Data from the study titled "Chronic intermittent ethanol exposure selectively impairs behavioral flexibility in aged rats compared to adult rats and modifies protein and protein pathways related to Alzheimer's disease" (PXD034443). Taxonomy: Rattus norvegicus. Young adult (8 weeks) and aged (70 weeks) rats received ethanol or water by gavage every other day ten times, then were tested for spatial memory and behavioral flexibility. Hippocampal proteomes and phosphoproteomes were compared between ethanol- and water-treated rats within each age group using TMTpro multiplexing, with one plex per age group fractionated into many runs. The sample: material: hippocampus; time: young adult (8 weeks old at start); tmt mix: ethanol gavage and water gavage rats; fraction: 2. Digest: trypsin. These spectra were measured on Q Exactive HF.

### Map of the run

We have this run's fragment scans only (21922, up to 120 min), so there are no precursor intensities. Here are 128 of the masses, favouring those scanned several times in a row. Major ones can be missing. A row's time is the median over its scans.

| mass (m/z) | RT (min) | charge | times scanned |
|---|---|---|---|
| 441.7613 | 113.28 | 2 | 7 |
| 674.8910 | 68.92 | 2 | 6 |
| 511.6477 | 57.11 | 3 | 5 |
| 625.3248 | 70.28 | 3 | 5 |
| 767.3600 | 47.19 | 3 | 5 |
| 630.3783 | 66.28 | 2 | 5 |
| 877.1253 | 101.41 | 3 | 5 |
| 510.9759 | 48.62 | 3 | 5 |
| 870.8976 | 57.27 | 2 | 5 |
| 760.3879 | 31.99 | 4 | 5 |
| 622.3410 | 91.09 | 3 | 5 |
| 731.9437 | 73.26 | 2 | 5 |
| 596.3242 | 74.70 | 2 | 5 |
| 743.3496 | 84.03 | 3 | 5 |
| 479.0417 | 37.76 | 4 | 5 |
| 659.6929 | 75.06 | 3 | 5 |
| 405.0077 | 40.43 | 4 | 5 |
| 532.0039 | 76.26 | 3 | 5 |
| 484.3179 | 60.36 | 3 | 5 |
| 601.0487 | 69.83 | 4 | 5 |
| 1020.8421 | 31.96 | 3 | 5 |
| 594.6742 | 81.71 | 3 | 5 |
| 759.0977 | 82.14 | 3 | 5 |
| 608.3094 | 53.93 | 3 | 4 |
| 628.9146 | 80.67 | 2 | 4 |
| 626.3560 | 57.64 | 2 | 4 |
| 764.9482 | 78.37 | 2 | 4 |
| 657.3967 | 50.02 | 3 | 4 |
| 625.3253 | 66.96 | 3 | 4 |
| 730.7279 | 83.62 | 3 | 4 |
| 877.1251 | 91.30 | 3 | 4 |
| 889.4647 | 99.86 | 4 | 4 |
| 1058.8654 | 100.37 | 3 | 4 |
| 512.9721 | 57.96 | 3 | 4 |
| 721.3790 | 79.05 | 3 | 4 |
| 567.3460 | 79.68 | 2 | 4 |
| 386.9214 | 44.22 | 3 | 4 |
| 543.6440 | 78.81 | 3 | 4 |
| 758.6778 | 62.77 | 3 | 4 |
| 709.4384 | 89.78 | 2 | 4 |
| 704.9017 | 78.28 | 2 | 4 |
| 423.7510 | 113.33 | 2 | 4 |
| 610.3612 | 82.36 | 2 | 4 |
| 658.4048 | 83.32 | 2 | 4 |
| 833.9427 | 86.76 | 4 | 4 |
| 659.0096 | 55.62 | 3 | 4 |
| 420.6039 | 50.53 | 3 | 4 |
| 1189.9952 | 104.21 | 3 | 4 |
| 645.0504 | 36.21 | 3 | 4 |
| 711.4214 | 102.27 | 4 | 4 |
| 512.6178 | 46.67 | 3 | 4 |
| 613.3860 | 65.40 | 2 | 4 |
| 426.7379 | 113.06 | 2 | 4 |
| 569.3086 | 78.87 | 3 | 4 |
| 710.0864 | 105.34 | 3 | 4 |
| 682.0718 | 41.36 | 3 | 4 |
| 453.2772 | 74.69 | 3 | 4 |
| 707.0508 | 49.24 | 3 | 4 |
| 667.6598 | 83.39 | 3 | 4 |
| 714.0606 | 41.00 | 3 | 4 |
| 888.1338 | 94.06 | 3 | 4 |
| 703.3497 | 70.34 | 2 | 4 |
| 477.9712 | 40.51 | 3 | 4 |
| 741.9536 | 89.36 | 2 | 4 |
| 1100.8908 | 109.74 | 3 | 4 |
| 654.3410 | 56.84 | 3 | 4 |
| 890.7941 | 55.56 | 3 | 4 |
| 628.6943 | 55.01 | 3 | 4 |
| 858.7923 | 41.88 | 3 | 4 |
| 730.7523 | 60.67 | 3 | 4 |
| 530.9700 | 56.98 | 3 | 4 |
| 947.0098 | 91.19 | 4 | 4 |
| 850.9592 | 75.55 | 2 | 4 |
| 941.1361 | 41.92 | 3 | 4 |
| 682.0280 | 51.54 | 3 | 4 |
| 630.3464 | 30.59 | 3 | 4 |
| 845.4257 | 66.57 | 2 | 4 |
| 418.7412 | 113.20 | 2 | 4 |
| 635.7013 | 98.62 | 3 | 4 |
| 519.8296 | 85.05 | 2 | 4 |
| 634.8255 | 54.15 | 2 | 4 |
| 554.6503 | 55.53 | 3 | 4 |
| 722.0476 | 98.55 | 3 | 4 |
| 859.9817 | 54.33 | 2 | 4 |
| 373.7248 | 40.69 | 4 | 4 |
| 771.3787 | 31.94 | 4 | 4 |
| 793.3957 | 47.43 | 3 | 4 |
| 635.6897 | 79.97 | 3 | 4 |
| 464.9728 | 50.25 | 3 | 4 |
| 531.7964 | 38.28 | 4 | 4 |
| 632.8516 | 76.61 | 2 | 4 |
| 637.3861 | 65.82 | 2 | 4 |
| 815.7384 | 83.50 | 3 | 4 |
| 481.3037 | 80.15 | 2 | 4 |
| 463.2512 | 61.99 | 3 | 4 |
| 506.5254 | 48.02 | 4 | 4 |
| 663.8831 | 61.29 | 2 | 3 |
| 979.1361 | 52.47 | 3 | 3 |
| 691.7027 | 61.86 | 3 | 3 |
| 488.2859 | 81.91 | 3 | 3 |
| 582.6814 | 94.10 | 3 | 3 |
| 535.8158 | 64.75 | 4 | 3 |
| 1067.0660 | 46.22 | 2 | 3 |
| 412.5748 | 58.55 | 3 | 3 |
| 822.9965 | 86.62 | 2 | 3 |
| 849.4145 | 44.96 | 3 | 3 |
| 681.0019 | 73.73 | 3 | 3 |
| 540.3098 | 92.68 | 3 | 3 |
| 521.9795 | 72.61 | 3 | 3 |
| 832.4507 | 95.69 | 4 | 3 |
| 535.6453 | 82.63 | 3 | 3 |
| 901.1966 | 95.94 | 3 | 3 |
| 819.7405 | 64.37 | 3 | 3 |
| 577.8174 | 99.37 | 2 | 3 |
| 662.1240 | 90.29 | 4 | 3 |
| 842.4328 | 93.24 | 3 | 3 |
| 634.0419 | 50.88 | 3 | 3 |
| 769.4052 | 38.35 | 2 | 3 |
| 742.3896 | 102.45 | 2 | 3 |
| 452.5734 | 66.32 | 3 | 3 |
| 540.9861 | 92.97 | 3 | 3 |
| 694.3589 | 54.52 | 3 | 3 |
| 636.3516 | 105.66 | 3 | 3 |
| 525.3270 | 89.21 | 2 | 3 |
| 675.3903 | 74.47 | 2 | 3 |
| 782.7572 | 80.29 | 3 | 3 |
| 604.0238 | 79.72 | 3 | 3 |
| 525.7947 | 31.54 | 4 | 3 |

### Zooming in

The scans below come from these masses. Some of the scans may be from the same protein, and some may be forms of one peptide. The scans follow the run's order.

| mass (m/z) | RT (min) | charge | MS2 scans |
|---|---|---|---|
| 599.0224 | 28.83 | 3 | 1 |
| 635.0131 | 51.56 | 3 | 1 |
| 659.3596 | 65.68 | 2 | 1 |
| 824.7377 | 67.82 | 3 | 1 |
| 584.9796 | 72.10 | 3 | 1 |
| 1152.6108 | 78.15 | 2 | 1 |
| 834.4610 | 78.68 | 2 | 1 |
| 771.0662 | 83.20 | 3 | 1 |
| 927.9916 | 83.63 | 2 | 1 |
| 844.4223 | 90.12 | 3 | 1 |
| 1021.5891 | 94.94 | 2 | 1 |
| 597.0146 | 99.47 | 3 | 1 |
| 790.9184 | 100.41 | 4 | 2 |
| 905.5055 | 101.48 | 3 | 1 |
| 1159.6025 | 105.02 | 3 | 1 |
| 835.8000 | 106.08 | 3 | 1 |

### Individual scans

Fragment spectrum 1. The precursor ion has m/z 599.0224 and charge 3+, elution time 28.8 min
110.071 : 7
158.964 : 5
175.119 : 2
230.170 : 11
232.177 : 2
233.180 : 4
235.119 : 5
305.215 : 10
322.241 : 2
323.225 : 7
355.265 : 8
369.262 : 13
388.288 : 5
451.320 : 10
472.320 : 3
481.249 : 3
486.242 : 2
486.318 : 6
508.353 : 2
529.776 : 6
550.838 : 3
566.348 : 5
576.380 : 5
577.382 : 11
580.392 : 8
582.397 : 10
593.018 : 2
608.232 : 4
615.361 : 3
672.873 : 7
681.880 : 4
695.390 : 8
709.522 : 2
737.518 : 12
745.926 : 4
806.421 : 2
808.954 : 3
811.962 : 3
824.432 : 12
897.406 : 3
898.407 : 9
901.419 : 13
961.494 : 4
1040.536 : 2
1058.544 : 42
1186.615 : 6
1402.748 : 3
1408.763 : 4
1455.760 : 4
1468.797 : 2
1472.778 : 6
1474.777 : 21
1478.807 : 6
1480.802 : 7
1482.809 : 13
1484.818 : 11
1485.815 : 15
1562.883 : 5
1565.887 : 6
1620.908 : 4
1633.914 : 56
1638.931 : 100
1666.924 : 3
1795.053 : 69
Peptide call: [+304.2071]-K[+304.2071]PHEEDK[+304.2071]
Assignment confidence: 0.99
Could also be: none in contention
Source protein: Intersectin-1 (Itsn1, Q9WVE9)
Assignments: precursor = 1795.053, y6 = 1058.544, b1 2+ = 369.262, b1 = 737.518, y4 = 824.432, intact tag = 305.215, y1 = 451.320, y3 = 695.390, Imm-H = 110.071, b6 2+ = 672.873, b3 2+ = 486.318, y6 2+ = 529.776, y2 = 566.348, y5 = 961.494, PHEED internal = 608.232, y5 2+ = 481.249, b4 2+ = 550.838, b5 2+ = 615.361, y6-H2O = 1040.536, a1 = 709.522, y4-H2O = 806.421, precursor-H2O 3+ = 593.018

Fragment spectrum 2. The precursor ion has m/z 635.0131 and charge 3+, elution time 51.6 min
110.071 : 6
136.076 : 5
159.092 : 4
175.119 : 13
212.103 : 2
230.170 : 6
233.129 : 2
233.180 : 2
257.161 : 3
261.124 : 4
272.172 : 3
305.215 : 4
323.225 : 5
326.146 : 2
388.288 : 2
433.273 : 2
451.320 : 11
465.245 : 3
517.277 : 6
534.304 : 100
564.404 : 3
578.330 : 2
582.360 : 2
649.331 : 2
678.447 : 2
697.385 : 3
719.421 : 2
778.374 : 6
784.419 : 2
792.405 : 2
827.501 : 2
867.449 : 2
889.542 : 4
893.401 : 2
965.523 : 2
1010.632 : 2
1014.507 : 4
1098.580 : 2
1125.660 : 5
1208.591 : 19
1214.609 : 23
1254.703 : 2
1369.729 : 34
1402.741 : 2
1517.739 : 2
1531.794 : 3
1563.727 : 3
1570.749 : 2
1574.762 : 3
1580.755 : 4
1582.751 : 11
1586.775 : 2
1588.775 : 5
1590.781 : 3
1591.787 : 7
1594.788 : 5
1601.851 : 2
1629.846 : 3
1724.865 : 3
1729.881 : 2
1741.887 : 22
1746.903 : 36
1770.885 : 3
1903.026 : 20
Peptide call: [+304.2071]-C[+57.0215]LK[+304.2071]DEDPYVR
Assignment confidence: 0.99
Could also be: none in contention
Source protein: AP-2 complex subunit beta (Ap2b1, P62944) (or a close relative)
Assignments: y4 = 534.304, b6 = 1369.729, precursor = 1903.026, y1 = 175.119, y6 = 778.374, y4-NH3 = 517.277, Imm-Y = 136.076, b4 = 1125.660, intact tag = 305.215, PY internal = 261.124, b1 = 465.245, b8 = 1629.846, y2-NH3 = 257.161, a8 = 1601.851, b3 = 1010.632, PY-CO internal = 233.129, y5 = 649.331, b5 = 1254.703, y7 = 893.401, K[+304.2071]DED internal = 792.405, b2 = 578.330

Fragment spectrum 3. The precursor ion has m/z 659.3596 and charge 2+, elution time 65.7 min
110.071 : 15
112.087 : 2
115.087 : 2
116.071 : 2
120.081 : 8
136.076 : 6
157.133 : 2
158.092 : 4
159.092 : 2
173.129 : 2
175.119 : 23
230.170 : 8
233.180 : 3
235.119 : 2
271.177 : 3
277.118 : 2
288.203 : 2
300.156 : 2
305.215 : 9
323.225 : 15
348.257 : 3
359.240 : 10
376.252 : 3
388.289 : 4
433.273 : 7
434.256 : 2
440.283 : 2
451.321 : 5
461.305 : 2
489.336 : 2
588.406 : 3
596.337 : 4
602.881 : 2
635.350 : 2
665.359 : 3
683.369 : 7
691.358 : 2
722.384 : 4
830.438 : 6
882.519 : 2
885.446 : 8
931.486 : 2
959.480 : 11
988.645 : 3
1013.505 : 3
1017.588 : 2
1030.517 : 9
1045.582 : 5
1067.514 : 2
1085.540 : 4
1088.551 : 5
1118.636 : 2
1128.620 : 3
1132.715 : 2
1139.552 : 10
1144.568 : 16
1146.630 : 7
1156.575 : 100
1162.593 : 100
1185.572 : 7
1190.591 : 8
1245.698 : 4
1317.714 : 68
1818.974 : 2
Peptide call: [+304.2071]-QYSFEALR
Assignment confidence: 0.99
Could also be: none in contention
Source protein: RCG37902 (Lrrc8b, A6K5Q4)
Assignments: precursor = 1317.714, y1 = 175.119, b5 = 959.480, y3 = 359.240, intact tag = 305.215, b6 = 1030.517, Imm-F = 120.081, y7 = 885.446, b1 = 433.273, b3 = 683.369, Imm-Y = 136.076, b4 = 830.438, b2 = 596.337, y6 = 722.384, y1-NH3 = 158.092, b3-H2O = 665.359, y2-NH3 = 271.177, y5 = 635.350, Imm-R-NH3 = 112.087, a5 = 931.486, y2 = 288.203

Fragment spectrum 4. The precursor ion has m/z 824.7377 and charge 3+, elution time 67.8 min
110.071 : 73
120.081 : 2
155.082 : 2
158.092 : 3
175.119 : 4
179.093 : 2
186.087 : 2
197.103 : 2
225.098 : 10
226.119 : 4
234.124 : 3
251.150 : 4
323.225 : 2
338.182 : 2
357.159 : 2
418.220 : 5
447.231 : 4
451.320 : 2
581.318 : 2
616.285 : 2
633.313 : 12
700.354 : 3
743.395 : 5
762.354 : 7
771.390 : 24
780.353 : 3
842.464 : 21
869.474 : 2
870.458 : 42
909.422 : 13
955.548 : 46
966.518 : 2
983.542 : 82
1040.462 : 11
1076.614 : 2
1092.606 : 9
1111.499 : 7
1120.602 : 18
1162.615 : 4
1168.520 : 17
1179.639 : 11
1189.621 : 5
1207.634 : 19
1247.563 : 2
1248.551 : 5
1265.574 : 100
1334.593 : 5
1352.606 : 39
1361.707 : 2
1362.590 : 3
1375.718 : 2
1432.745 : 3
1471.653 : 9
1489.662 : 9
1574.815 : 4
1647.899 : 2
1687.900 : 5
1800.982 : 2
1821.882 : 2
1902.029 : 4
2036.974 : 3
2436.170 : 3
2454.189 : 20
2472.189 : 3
Peptide call: NFRPAGGAVLHSPGAMFEWGSQR
Assignment confidence: 0.99
Could also be: none in contention
Source protein: Protein rogdi homolog (Rogdi, Q4V7D2)
Assignments: y11 = 1265.574, b10 = 983.542, Imm-H = 110.071, a10 = 955.548, b9 = 870.458, y12 = 1352.606, b8 = 771.390, a9 = 842.464, b12 = 1207.634, b11 = 1120.602, y10 = 1168.520, y7 = 909.422, y5 = 633.313, y8 = 1040.462, a12 = 1179.639, HS internal = 225.098, y13-H2O = 1471.653, a11 = 1092.606, y13 = 1489.662, y6 = 762.354, y9 = 1111.499, b12-H2O = 1189.621, a8 = 743.395, y11-NH3 = 1248.551, b3 = 418.220, y12-H2O = 1334.593, PAG internal = 226.119, y1 = 175.119, y4 = 447.231, LH internal = 251.150, b7 = 700.354, b15 = 1432.745, a2 = 234.124, precursor = 2472.189, y20-H2O = 2036.974, y1-NH3 = 158.092, AGG internal = 186.087, LHS internal = 338.182, Imm-F = 120.081, b18-H2O = 1821.882, PG internal = 155.082, y11-H2O = 1247.563, y5-NH3 = 616.285, b10-NH3 = 966.518, HS-CO internal = 197.103, PGAM internal = 357.159, b14 = 1361.707

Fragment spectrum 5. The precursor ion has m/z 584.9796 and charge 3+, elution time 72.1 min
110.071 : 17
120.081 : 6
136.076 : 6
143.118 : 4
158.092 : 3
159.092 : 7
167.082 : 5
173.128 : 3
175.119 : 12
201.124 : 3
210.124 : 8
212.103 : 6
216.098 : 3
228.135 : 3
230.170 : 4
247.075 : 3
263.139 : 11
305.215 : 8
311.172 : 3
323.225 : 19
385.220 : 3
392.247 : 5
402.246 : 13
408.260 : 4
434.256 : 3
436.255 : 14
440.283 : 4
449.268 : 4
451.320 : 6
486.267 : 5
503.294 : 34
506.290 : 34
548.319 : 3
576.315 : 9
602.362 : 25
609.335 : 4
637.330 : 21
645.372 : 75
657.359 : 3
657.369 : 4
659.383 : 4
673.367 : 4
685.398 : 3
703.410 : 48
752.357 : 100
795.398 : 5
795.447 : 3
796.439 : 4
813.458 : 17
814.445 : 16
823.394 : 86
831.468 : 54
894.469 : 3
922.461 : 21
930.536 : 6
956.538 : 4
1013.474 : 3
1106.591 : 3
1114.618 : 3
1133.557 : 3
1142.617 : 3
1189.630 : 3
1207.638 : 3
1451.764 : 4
Peptide call: [+304.2071]-SGGMDAVQTVTGGLR
Assignment confidence: 0.99
Could also be: none in contention
Source protein: EH-domain containing 4 (Ehd4, F7F1H3)
Assignments: b5 = 752.357, b6 = 823.394, y8 = 831.468, y7 = 703.410, b3 = 506.290, y5 = 503.294, y6 = 602.362, b4 = 637.330, b7 = 922.461, y8-H2O = 813.458, y8-NH3 = 814.445, y4 = 402.246, y1 = 175.119, intact tag = 305.215, y9 = 930.536, b1 = 392.247, a6 = 795.398, y5-NH3 = 486.267, b2 = 449.268, a4 = 609.335, a7 = 894.469, TV-CO internal = 173.128, y4-NH3 = 385.220, y1-NH3 = 158.092, b9-H2O = 1133.557, MD internal = 247.075, TV internal = 201.124, y7-H2O = 685.398, TGG internal = 216.098, VQ internal = 228.135

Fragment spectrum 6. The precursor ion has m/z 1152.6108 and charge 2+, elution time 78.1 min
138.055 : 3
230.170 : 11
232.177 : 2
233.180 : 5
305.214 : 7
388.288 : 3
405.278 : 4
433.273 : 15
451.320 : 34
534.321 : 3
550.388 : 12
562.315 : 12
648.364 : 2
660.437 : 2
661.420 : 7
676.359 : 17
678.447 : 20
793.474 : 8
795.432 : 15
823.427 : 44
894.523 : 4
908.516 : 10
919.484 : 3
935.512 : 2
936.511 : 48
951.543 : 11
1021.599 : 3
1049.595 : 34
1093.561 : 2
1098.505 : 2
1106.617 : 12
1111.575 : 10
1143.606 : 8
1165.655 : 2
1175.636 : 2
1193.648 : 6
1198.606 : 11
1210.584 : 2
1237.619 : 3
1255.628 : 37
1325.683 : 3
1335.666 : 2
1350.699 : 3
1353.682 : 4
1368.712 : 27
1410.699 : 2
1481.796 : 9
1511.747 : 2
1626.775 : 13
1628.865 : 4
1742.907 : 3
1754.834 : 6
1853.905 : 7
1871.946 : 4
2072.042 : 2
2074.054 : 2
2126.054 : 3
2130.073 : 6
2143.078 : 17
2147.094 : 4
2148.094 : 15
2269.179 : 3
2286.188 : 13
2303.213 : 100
Peptide call: [+304.2071]-QENFILGSC[+57.0215]GTDQVK[+304.2071]
Assignment confidence: 0.99
Could also be: none in contention
Source protein: Protein rogdi homolog (Rogdi, Q4V7D2)
Assignments: b5 = 936.511, b4 = 823.427, y9 = 1255.628, y1 = 451.320, b6 = 1049.595, y10 = 1368.712, y3 = 678.447, b3 = 676.359, a4 = 795.432, b1 = 433.273, b12 = 1626.775, y2 = 550.388, b7 = 1106.617, b2 = 562.315, y8 = 1198.606, y6 = 951.543, y7 = 1111.575, a5 = 908.516, y11 = 1481.796, y4 = 793.474, precursor-H2O 2+ = 1143.606, intact tag = 305.214, y3-NH3 = 661.420, b14 = 1853.905, b8 = 1193.648, b13 = 1754.834, y12 = 1628.865, a1 = 405.278, y5 = 894.523, y14 = 1871.946, b9 = 1353.682, y13 = 1742.907, y10-H2O = 1350.699, a2 = 534.321, a9 = 1325.683, a6 = 1021.599, b5-NH3 = 919.484, y9-H2O = 1237.619, b11 = 1511.747, b9-H2O = 1335.666, a3 = 648.364, b8-H2O = 1175.636, y3-H2O = 660.437, a8 = 1165.655, y7-H2O = 1093.561, b10 = 1410.699

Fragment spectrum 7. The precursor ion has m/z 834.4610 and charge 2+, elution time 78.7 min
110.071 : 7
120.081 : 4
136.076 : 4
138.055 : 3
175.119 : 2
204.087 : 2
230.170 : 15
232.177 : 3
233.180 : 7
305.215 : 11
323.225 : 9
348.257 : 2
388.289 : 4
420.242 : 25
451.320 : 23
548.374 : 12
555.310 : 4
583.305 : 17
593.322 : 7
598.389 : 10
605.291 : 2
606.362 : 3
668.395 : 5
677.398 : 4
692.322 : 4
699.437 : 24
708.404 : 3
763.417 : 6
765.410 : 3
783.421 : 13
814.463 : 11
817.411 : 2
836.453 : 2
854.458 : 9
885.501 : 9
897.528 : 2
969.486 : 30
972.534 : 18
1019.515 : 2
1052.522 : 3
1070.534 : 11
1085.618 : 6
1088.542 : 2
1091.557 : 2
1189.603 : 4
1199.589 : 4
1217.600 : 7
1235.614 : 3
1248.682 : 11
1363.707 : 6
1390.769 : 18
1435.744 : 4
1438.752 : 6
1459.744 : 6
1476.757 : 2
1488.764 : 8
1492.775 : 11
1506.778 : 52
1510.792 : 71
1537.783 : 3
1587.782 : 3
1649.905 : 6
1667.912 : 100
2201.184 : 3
Peptide call: [+304.2071]-DYLSADTFK[+304.2071]
Assignment confidence: 0.99
Could also be: none in contention
Source protein: Endoplasmic reticulum aminopeptidase 1 (Erap1, Q9JJ22)
Assignments: precursor = 1667.912, b6 = 969.486, b1 = 420.242, y3 = 699.437, y1 = 451.320, y6 = 972.534, b2 = 583.305, b4 = 783.421, b7 = 1070.534, y8 = 1248.682, y4 = 814.463, intact tag = 305.215, y2 = 598.389, y5 = 885.501, b5 = 854.458, b8 = 1217.600, y7 = 1085.618, a3 = 668.395, a2 = 555.310, Imm-F = 120.081, Imm-Y = 136.076, b8-H2O = 1199.589, a8 = 1189.603, b7-H2O = 1052.522, b4-H2O = 765.410, b5-H2O = 836.453

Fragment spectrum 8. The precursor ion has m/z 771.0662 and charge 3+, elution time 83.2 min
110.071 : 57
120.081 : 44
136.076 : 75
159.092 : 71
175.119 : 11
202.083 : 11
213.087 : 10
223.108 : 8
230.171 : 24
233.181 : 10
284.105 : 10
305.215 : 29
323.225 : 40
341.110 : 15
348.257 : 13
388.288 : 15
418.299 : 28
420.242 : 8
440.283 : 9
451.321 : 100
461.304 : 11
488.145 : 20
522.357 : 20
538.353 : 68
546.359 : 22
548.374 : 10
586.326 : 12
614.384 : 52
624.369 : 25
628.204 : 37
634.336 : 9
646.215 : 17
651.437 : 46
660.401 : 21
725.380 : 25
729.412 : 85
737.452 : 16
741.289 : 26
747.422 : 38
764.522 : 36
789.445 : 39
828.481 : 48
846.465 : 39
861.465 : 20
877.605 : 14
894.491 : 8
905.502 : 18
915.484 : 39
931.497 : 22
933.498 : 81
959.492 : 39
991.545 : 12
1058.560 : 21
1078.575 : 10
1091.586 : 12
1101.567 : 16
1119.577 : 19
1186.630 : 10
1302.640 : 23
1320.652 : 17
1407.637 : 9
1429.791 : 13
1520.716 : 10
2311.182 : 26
Peptide call: [+304.2071]-LQNEGSWNSYVDYK[+304.2071]
Assignment confidence: 0.99
Could also be: none in contention
Source protein: RCG34411, isoform CRA_a (Snx11, A6HIG1)
Assignments: y1 = 451.321, y3 = 729.412, b6 = 933.498, Imm-Y = 136.076, Imm-W = 159.092, y2 = 614.384, y4 = 828.481, b6-H2O = 915.484, b5 = 846.465, b4 = 789.445, intact tag = 305.215, b1 = 418.299, precursor = 2311.182, b9-H2O = 1302.640, b2 = 546.359, b3 = 660.401, b7 = 1119.577, a6 = 905.502, b9 = 1320.652, b7-H2O = 1101.567, a7 = 1091.586, y5 = 991.545, NS internal = 202.083, y6 = 1078.575

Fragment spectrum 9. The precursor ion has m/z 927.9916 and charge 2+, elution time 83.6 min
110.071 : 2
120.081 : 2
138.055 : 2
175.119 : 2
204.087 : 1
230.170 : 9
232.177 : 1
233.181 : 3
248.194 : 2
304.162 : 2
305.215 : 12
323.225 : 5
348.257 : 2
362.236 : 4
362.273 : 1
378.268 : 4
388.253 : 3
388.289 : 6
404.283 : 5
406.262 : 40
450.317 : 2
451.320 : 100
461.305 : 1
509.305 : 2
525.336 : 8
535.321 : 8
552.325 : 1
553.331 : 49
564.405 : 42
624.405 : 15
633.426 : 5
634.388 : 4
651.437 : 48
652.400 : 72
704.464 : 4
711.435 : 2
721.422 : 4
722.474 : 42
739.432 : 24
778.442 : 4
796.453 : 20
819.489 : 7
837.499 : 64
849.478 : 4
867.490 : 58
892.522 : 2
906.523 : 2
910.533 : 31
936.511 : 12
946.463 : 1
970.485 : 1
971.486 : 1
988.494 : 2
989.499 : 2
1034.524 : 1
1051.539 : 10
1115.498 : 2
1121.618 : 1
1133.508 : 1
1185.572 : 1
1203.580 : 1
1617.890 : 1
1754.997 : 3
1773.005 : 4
Peptide call: [+304.2071]-TFVSGAC[+47.9847]DASIK[+304.2071]
Assignment confidence: 0.90
Could also be: none in contention
Source protein: Guanine nucleotide-binding protein G(I)/G(S)/G(T) subunit beta-2 (Gnb2, P54313)
Assignments: y1 = 451.320, b3 = 652.400, y5 = 837.499, b6 = 867.490, b2 = 553.331, y3 = 651.437, y2 = 564.405, y4 = 722.474, b1 = 406.262, b4 = 739.432, b5 = 796.453, a3 = 624.405, intact tag = 305.215, a2 = 525.336, b2-H2O = 535.321, y5-H2O = 819.489, y3-H2O = 633.426, b5-H2O = 778.442, y4-H2O = 704.464, a1 = 378.268, b4-H2O = 721.422, b6-H2O = 849.478, b3-H2O = 634.388, Imm-F = 120.081, a4 = 711.435, y6 isotope = 989.499, y6 = 988.494, b8-H2O = 1115.498, b8 = 1133.508, y9 = 1203.580, y6-H2O isotope = 971.486, y6-H2O = 970.485, y9-H2O = 1185.572

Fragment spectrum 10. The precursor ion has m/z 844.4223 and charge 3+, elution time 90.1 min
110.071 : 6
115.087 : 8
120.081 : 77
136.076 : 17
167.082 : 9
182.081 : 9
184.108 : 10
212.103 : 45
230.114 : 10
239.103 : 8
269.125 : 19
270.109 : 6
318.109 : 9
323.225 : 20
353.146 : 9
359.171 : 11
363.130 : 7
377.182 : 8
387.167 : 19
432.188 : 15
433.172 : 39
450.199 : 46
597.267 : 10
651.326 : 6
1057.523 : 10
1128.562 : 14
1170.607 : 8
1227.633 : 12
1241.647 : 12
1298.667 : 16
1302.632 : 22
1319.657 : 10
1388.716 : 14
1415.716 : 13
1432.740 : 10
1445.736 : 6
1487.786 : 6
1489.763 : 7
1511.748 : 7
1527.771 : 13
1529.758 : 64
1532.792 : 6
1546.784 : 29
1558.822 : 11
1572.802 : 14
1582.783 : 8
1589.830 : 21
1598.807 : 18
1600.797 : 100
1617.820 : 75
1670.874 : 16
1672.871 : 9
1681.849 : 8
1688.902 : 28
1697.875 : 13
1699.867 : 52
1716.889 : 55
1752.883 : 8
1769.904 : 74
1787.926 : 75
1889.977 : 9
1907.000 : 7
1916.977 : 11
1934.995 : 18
Peptide call: [+304.2071]-QTFIGHESDINAVAFFPNGY
Assignment confidence: 0.99
Could also be: none in contention
Source protein: Guanine nucleotide-binding protein G(I)/G(S)/G(T) subunit beta-2 (Gnb2, P54313)
Assignments: b12-NH3 = 1600.797, Imm-F = 120.081, b12 = 1617.820, b14 = 1787.926, b14-H2O = 1769.904, b11-NH3 = 1529.758, b13 = 1716.889, b13-NH3 = 1699.867, y4 = 450.199, PN internal = 212.103, y4-NH3 = 433.172, b11 = 1546.784, a13 = 1688.902, b9-NH3 = 1302.632, a12 = 1589.830, PNG internal = 269.125, b15 = 1934.995, Imm-Y = 136.076, y4-H2O = 432.188, b10-NH3 = 1415.716, FPN internal = 359.171, b15-H2O = 1916.977, b9 = 1319.657, b10 = 1432.740, PN-CO internal = 184.108, y5 = 597.267, y1 = 182.081, y3 = 353.146, y2 = 239.103, a15 = 1907.000, Imm-H = 110.071, b9-H2O 2+ = 651.326

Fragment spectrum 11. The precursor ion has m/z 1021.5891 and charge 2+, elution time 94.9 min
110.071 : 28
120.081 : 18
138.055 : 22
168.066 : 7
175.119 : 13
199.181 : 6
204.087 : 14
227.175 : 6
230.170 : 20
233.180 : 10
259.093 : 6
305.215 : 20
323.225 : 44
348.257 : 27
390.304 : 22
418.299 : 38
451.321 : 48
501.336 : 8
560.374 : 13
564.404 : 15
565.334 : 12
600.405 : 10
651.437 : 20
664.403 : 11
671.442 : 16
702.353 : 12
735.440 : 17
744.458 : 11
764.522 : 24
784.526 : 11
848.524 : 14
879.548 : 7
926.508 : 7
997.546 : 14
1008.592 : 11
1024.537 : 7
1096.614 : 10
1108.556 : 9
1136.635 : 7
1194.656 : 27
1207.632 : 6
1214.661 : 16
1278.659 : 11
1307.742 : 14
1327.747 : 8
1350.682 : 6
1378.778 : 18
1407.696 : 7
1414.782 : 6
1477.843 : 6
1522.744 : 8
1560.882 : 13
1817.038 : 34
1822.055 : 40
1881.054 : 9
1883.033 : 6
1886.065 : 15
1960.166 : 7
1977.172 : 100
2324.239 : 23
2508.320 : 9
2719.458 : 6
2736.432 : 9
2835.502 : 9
Peptide call: [+304.2071]-IM[+15.9949]VALGEEDLSIK[+304.2071]
Assignment confidence: 0.99
Could also be: none in contention
Source protein: [Pyruvate dehydrogenase (acetyl-transferring)] kinase isozyme 2, mitochondrial (Pdk2, Q64536)
Assignments: y1 = 451.321, b1 = 418.299, y8 = 1194.656, y4 = 764.522, a1 = 390.304, y3 = 651.437, intact tag = 305.215, y10 = 1378.778, b4 = 735.440, b4-CH4SO = 671.442, b9-CH4SO = 1214.661, y2 = 564.404, y9 = 1307.742, b5 = 848.524, y12-CH4SO = 1560.882, b2 = 565.334, b9 = 1278.659, b5-CH4SO = 784.526, b3 = 664.403, y6 = 1008.592, b3-CH4SO = 600.405, b10-CH4SO = 1327.747, b2-CH4SO = 501.336, y5 = 879.548, b11-CH4SO = 1414.782, y11 = 1477.843

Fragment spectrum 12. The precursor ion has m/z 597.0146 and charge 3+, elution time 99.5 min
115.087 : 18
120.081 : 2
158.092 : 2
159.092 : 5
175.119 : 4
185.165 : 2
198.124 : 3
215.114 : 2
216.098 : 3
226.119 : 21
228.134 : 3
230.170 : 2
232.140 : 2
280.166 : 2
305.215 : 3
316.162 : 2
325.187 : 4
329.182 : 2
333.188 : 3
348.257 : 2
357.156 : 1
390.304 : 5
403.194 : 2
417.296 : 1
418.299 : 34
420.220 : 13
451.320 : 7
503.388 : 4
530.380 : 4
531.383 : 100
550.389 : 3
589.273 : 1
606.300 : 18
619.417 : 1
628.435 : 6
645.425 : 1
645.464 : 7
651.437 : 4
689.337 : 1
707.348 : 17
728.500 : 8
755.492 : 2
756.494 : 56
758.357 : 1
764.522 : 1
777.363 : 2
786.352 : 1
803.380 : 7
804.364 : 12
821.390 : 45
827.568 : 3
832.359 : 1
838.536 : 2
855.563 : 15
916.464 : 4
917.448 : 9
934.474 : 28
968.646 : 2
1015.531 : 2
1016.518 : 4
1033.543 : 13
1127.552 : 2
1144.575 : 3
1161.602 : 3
Peptide call: [+304.2071]-LLPQVLNTWSTGR
Assignment confidence: 0.99
Could also be: none in contention
Source protein: Proline-, glutamic acid- and leucine-rich protein 1 (Pelp1, Q56B11)
Assignments: b2 = 531.383, b4 = 756.494, y7 = 821.390, b1 = 418.299, y8 = 934.474, PQ internal = 226.119, y5 = 606.300, y6 = 707.348, b5 = 855.563, y9 = 1033.543, y4 = 420.220, y7-NH3 = 804.364, y8-NH3 = 917.448, a4 = 728.500, y7-H2O = 803.380, b3 = 628.435, Imm-W = 159.092, a1 = 390.304, y9-NH3 = 1016.518, y8-H2O = 916.464, a2 = 503.388, y1 = 175.119, PQV internal = 325.187, intact tag = 305.215, y3 = 333.188, PQ-CO internal = 198.124, NT internal = 216.098, a5 = 827.568, QV internal = 228.134, y10 = 1161.602, y10-NH3 = 1144.575, y2 = 232.140, y1-NH3 = 158.092, y4-NH3 = 403.194, b6 = 968.646, y3-NH3 = 316.162, y2-NH3 = 215.114, y9-H2O = 1015.531, b5-NH3 = 838.536, LNT internal = 329.182, y5-NH3 = 589.273, y6-H2O = 689.337

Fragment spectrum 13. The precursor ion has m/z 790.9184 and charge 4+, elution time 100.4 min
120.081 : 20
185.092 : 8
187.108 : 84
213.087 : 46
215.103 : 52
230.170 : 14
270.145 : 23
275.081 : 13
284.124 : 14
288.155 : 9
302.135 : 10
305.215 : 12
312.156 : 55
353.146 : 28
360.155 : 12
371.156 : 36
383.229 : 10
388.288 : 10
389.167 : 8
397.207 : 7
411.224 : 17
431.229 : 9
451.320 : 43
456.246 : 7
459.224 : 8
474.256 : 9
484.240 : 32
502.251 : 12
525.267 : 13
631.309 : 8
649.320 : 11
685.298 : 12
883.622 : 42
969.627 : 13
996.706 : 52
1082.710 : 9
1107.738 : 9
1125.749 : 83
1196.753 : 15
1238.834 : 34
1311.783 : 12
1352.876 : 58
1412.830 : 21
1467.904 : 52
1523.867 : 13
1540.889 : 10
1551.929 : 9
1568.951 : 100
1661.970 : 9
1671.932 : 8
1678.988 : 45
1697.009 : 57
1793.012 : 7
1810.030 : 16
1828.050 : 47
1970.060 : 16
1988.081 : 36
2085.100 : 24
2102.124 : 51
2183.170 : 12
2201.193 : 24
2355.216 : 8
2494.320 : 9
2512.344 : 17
Peptide call: DVSSLFPDVVNC[+57.0215]MQTDNLELK[+304.2071]K[+304.2071]
Assignment confidence: 0.99
Could also be: none in contention
Source protein: AP-2 complex subunit beta (Ap2b1, P62944)
Assignments: y8 = 1568.951, a2 = 187.108, y4 = 1125.749, y6 = 1352.876, y9 = 1697.009, PDV internal = 312.156, b2 = 215.103, y3 = 996.706, y7 = 1467.904, y12 = 2102.124, y10 = 1828.050, PD internal = 213.087, y9-H2O = 1678.988, y1 = 451.320, y2 = 883.622, b4-H2O = 371.156, y11 = 1988.081, y5 = 1238.834, b5-H2O = 484.240, y13 = 2201.193, y12-NH3 = 2085.100, SSL-H2O internal = 270.145, Imm-F = 120.081, y16 = 2512.344, PDVV internal = 411.224, y10-H2O = 1810.030, y11-H2O = 1970.060, b3-H2O = 284.124, PDVVN internal = 525.267, NC[+57.0215] internal = 275.081, FPD internal = 360.155, y13-H2O = 2183.170, PDVVNC[+57.0215] internal = 685.298, b5 = 502.251, intact tag = 305.215, b6 = 649.320, b3 = 302.135, y16-H2O = 2494.320, SSL internal = 288.155, y8-NH3 = 1551.929, a5 = 474.256, y4-H2O = 1107.738, FPDV internal = 459.224, b6-H2O = 631.309, b4 = 389.167, PD-CO internal = 185.092

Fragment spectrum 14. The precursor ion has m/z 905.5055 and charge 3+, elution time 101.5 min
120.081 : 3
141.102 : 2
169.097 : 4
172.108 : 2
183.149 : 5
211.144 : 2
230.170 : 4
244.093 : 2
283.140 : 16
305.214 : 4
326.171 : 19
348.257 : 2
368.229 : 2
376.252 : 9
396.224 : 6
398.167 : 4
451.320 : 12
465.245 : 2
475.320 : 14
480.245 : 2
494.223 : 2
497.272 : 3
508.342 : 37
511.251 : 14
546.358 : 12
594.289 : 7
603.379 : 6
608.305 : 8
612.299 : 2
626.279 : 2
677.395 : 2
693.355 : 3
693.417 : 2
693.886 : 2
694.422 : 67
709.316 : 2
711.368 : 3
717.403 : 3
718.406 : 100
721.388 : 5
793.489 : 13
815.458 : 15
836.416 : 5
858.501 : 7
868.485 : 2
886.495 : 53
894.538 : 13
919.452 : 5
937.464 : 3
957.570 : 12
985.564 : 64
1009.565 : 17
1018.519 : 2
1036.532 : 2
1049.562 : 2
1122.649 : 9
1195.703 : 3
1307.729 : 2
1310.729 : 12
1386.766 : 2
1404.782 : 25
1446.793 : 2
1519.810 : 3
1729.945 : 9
Peptide call: [+304.2071]-AVAGDPAVPLDPGQLDTVWGK[+304.2071]
Assignment confidence: 0.99
Could also be: none in contention
Source protein: RCG34411, isoform CRA_a (Snx11, A6HIG1)
Assignments: b5 = 718.406, y3 = 694.422, b8 = 985.564, b7 = 886.495, y2 = 508.342, y10 = 1404.782, PLD internal = 326.171, y6 = 1009.565, PGQ internal = 283.140, b6 = 815.458, PGQLD internal = 511.251, b2 = 475.320, y4 = 793.489, y5 = 894.538, y1 = 451.320, b3 = 546.358, b11 = 1310.729, a8 = 957.570, y7 = 1122.649, b1 = 376.252, y13 = 1729.945, PLDPGQ internal = 608.305, a7 = 858.501, PGQL internal = 396.224, b4 = 603.379, PL-CO internal = 183.149, DPGQ internal = 398.167, intact tag = 305.214, PA internal = 169.097, b10 = 1195.703, y11 = 1519.810, PGQLDT internal = 612.299, PL internal = 211.144, a1 = 348.257, y3-NH3 = 677.395, b13-H2O = 1446.793, y9 = 1307.729, y10-H2O 2+ = 693.886, PA-CO internal = 141.102, y10-H2O = 1386.766, AGD internal = 244.093, b7-H2O = 868.485, PLDPG internal = 480.245

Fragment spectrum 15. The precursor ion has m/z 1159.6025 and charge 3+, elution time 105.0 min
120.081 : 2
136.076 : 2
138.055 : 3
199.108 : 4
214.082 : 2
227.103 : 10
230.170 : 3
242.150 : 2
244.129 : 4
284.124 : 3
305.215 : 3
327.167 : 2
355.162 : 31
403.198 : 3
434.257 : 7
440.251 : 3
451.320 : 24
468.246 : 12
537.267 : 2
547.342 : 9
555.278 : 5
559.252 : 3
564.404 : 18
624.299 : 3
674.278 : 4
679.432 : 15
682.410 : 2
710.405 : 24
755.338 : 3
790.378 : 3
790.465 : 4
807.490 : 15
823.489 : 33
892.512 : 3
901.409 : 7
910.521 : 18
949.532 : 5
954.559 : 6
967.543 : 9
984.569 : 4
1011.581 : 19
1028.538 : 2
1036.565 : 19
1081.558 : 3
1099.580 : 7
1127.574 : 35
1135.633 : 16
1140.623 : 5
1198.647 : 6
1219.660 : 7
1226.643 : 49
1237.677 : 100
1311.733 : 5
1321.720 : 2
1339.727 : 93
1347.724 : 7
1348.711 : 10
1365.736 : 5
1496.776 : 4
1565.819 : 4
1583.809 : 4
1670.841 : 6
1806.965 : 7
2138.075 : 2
Peptide call: [+304.2071]-ELYLSGC[+57.0215]VLPEQLSSMQPEGFQDLK[+304.2071]
Assignment confidence: 0.99
Could also be: none in contention
Source protein: RCG37902 (Lrrc8b, A6K5Q4)
Assignments: y8 = 1237.677, b9 = 1339.727, b8 = 1226.643, b7 = 1127.574, b4 = 823.489, PEQ internal = 355.162, b3 = 710.405, y1 = 451.320, y6 = 1011.581, b5 = 910.521, y2 = 564.404, y4 = 807.490, y3 = 679.432, LPEQ internal = 468.246, y9-NH3 = 1348.711, PE internal = 227.103, b6 = 967.543, b2 = 547.342, y9-H2O = 1347.724, a7 = 1099.580, y8-H2O = 1219.660, b1 = 434.257, b13 = 1806.965, a8 = 1198.647, y12 = 1670.841, y5 = 954.559, y7 = 1140.623, a9 = 1311.733, y9 = 1365.736, b6-H2O = 949.532, PEQLS internal = 555.278, PE-CO internal = 199.108, b11 = 1565.819, y11 = 1583.809, y10 = 1496.776, y4-NH3 = 790.465, PEGFQD internal = 674.278, intact tag = 305.215, b5-H2O = 892.512, PEG internal = 284.124, PEGFQ internal = 559.252, a3 = 682.410, Imm-F = 120.081, y16 = 2138.075, Imm-Y = 136.076, b9-H2O = 1321.720, QL internal = 242.150

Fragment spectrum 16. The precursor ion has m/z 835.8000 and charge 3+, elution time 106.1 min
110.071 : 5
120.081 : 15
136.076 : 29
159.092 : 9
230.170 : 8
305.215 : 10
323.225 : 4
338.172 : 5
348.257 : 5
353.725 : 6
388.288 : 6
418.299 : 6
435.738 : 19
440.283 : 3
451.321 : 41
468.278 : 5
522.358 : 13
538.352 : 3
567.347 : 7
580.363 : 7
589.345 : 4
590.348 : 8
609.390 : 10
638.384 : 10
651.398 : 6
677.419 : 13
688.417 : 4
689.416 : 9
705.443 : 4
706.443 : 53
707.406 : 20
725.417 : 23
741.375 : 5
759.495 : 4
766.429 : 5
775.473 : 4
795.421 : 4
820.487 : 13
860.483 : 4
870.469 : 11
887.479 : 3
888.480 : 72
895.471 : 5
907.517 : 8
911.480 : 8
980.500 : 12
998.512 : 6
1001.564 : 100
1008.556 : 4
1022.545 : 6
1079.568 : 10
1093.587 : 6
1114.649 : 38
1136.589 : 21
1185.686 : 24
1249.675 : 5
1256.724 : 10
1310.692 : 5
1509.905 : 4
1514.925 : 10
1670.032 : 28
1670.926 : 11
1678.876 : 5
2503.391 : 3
Peptide call: [+304.2071]-YVASYLLAALGGN[+0.9840]SNPSAK[+304.2071]
Assignment confidence: 0.99
Could also be: none in contention
Source protein: Large ribosomal subunit protein P2 (Rplp2, P02401)
Assignments: b6 = 1001.564, b5 = 888.480, y4 = 706.443, y1 = 451.321, b7 = 1114.649, Imm-Y = 136.076, b8 = 1185.686, b4 = 725.417, y9 = 1136.589, b4-H2O = 707.406, y5 = 820.487, y2 = 522.358, b5-H2O = 870.469, b9 = 1256.724, y3 = 609.390, b3 = 638.384, y8 = 1079.568, intact tag = 305.215, y4-NH3 = 689.416, y6 = 907.517, b2 = 567.347, y7 = 1022.545, y4 2+ = 353.725, b1 = 468.278, y10 = 1249.675, a5 = 860.483, a1 = 440.283

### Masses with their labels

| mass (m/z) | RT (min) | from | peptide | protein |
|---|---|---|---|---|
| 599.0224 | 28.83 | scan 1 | [+304.2071]-K[+304.2071]PHEEDK[+304.2071] | Itsn1 |
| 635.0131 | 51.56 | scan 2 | [+304.2071]-C[+57.0215]LK[+304.2071]DEDPYVR | Ap2b1 (or a close relative) |
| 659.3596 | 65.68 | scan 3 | [+304.2071]-QYSFEALR | Lrrc8b |
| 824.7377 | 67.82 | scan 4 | NFRPAGGAVLHSPGAMFEWGSQR | Rogdi |
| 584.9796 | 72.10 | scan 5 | [+304.2071]-SGGMDAVQTVTGGLR | Ehd4 |
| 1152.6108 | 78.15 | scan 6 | [+304.2071]-QENFILGSC[+57.0215]GTDQVK[+304.2071] | Rogdi |
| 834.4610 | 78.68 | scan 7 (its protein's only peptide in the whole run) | [+304.2071]-DYLSADTFK[+304.2071] | Erap1 (rests on one peptide) |
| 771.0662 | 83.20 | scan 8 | [+304.2071]-LQNEGSWNSYVDYK[+304.2071] | Snx11 |
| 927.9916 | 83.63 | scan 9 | [+304.2071]-TFVSGAC[+47.9847]DASIK[+304.2071] | Gnb2 |
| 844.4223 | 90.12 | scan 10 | [+304.2071]-QTFIGHESDINAVAFFPNGY | Gnb2 |
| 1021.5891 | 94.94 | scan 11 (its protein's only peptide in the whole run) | [+304.2071]-IM[+15.9949]VALGEEDLSIK[+304.2071] | Pdk2 (rests on one peptide) |
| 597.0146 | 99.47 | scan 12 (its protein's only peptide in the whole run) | [+304.2071]-LLPQVLNTWSTGR | Pelp1 (rests on one peptide) |
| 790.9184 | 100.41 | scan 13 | DVSSLFPDVVNC[+57.0215]MQTDNLELK[+304.2071]K[+304.2071] | Ap2b1 |
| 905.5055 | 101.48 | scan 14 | [+304.2071]-AVAGDPAVPLDPGQLDTVWGK[+304.2071] | Snx11 |
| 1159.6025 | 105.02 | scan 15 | [+304.2071]-ELYLSGC[+57.0215]VLPEQLSSMQPEGFQDLK[+304.2071] | Lrrc8b |
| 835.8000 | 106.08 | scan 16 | [+304.2071]-YVASYLLAALGGN[+0.9840]SNPSAK[+304.2071] | Rplp2 |

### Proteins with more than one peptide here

- Scans 2 and 13: 2 peptides of AP-2 complex subunit beta (Ap2b1, P62944). These scans cover residues 46-67 and 129-138 of its 937 residues. 1 of the peptides could also come from a close relative.
- Scans 3 and 15: 2 peptides of RCG37902 (Lrrc8b, A6K5Q4). These scans cover residues 344-351 and 514-538 of its 803 residues.
- Scans 4 and 6: 2 peptides of Protein rogdi homolog (Rogdi, Q4V7D2). These scans cover residues 58-72 and 216-238 of its 287 residues.
- Scans 8 and 14: 2 peptides of RCG34411, isoform CRA_a (Snx11, A6HIG1). These scans cover residues 26-39 and 250-270 of its 270 residues.
- Scans 9 and 10: 2 peptides of Guanine nucleotide-binding protein G(I)/G(S)/G(T) subunit beta-2 (Gnb2, P54313). These scans cover residues 198-209 and 220-239 of its 340 residues.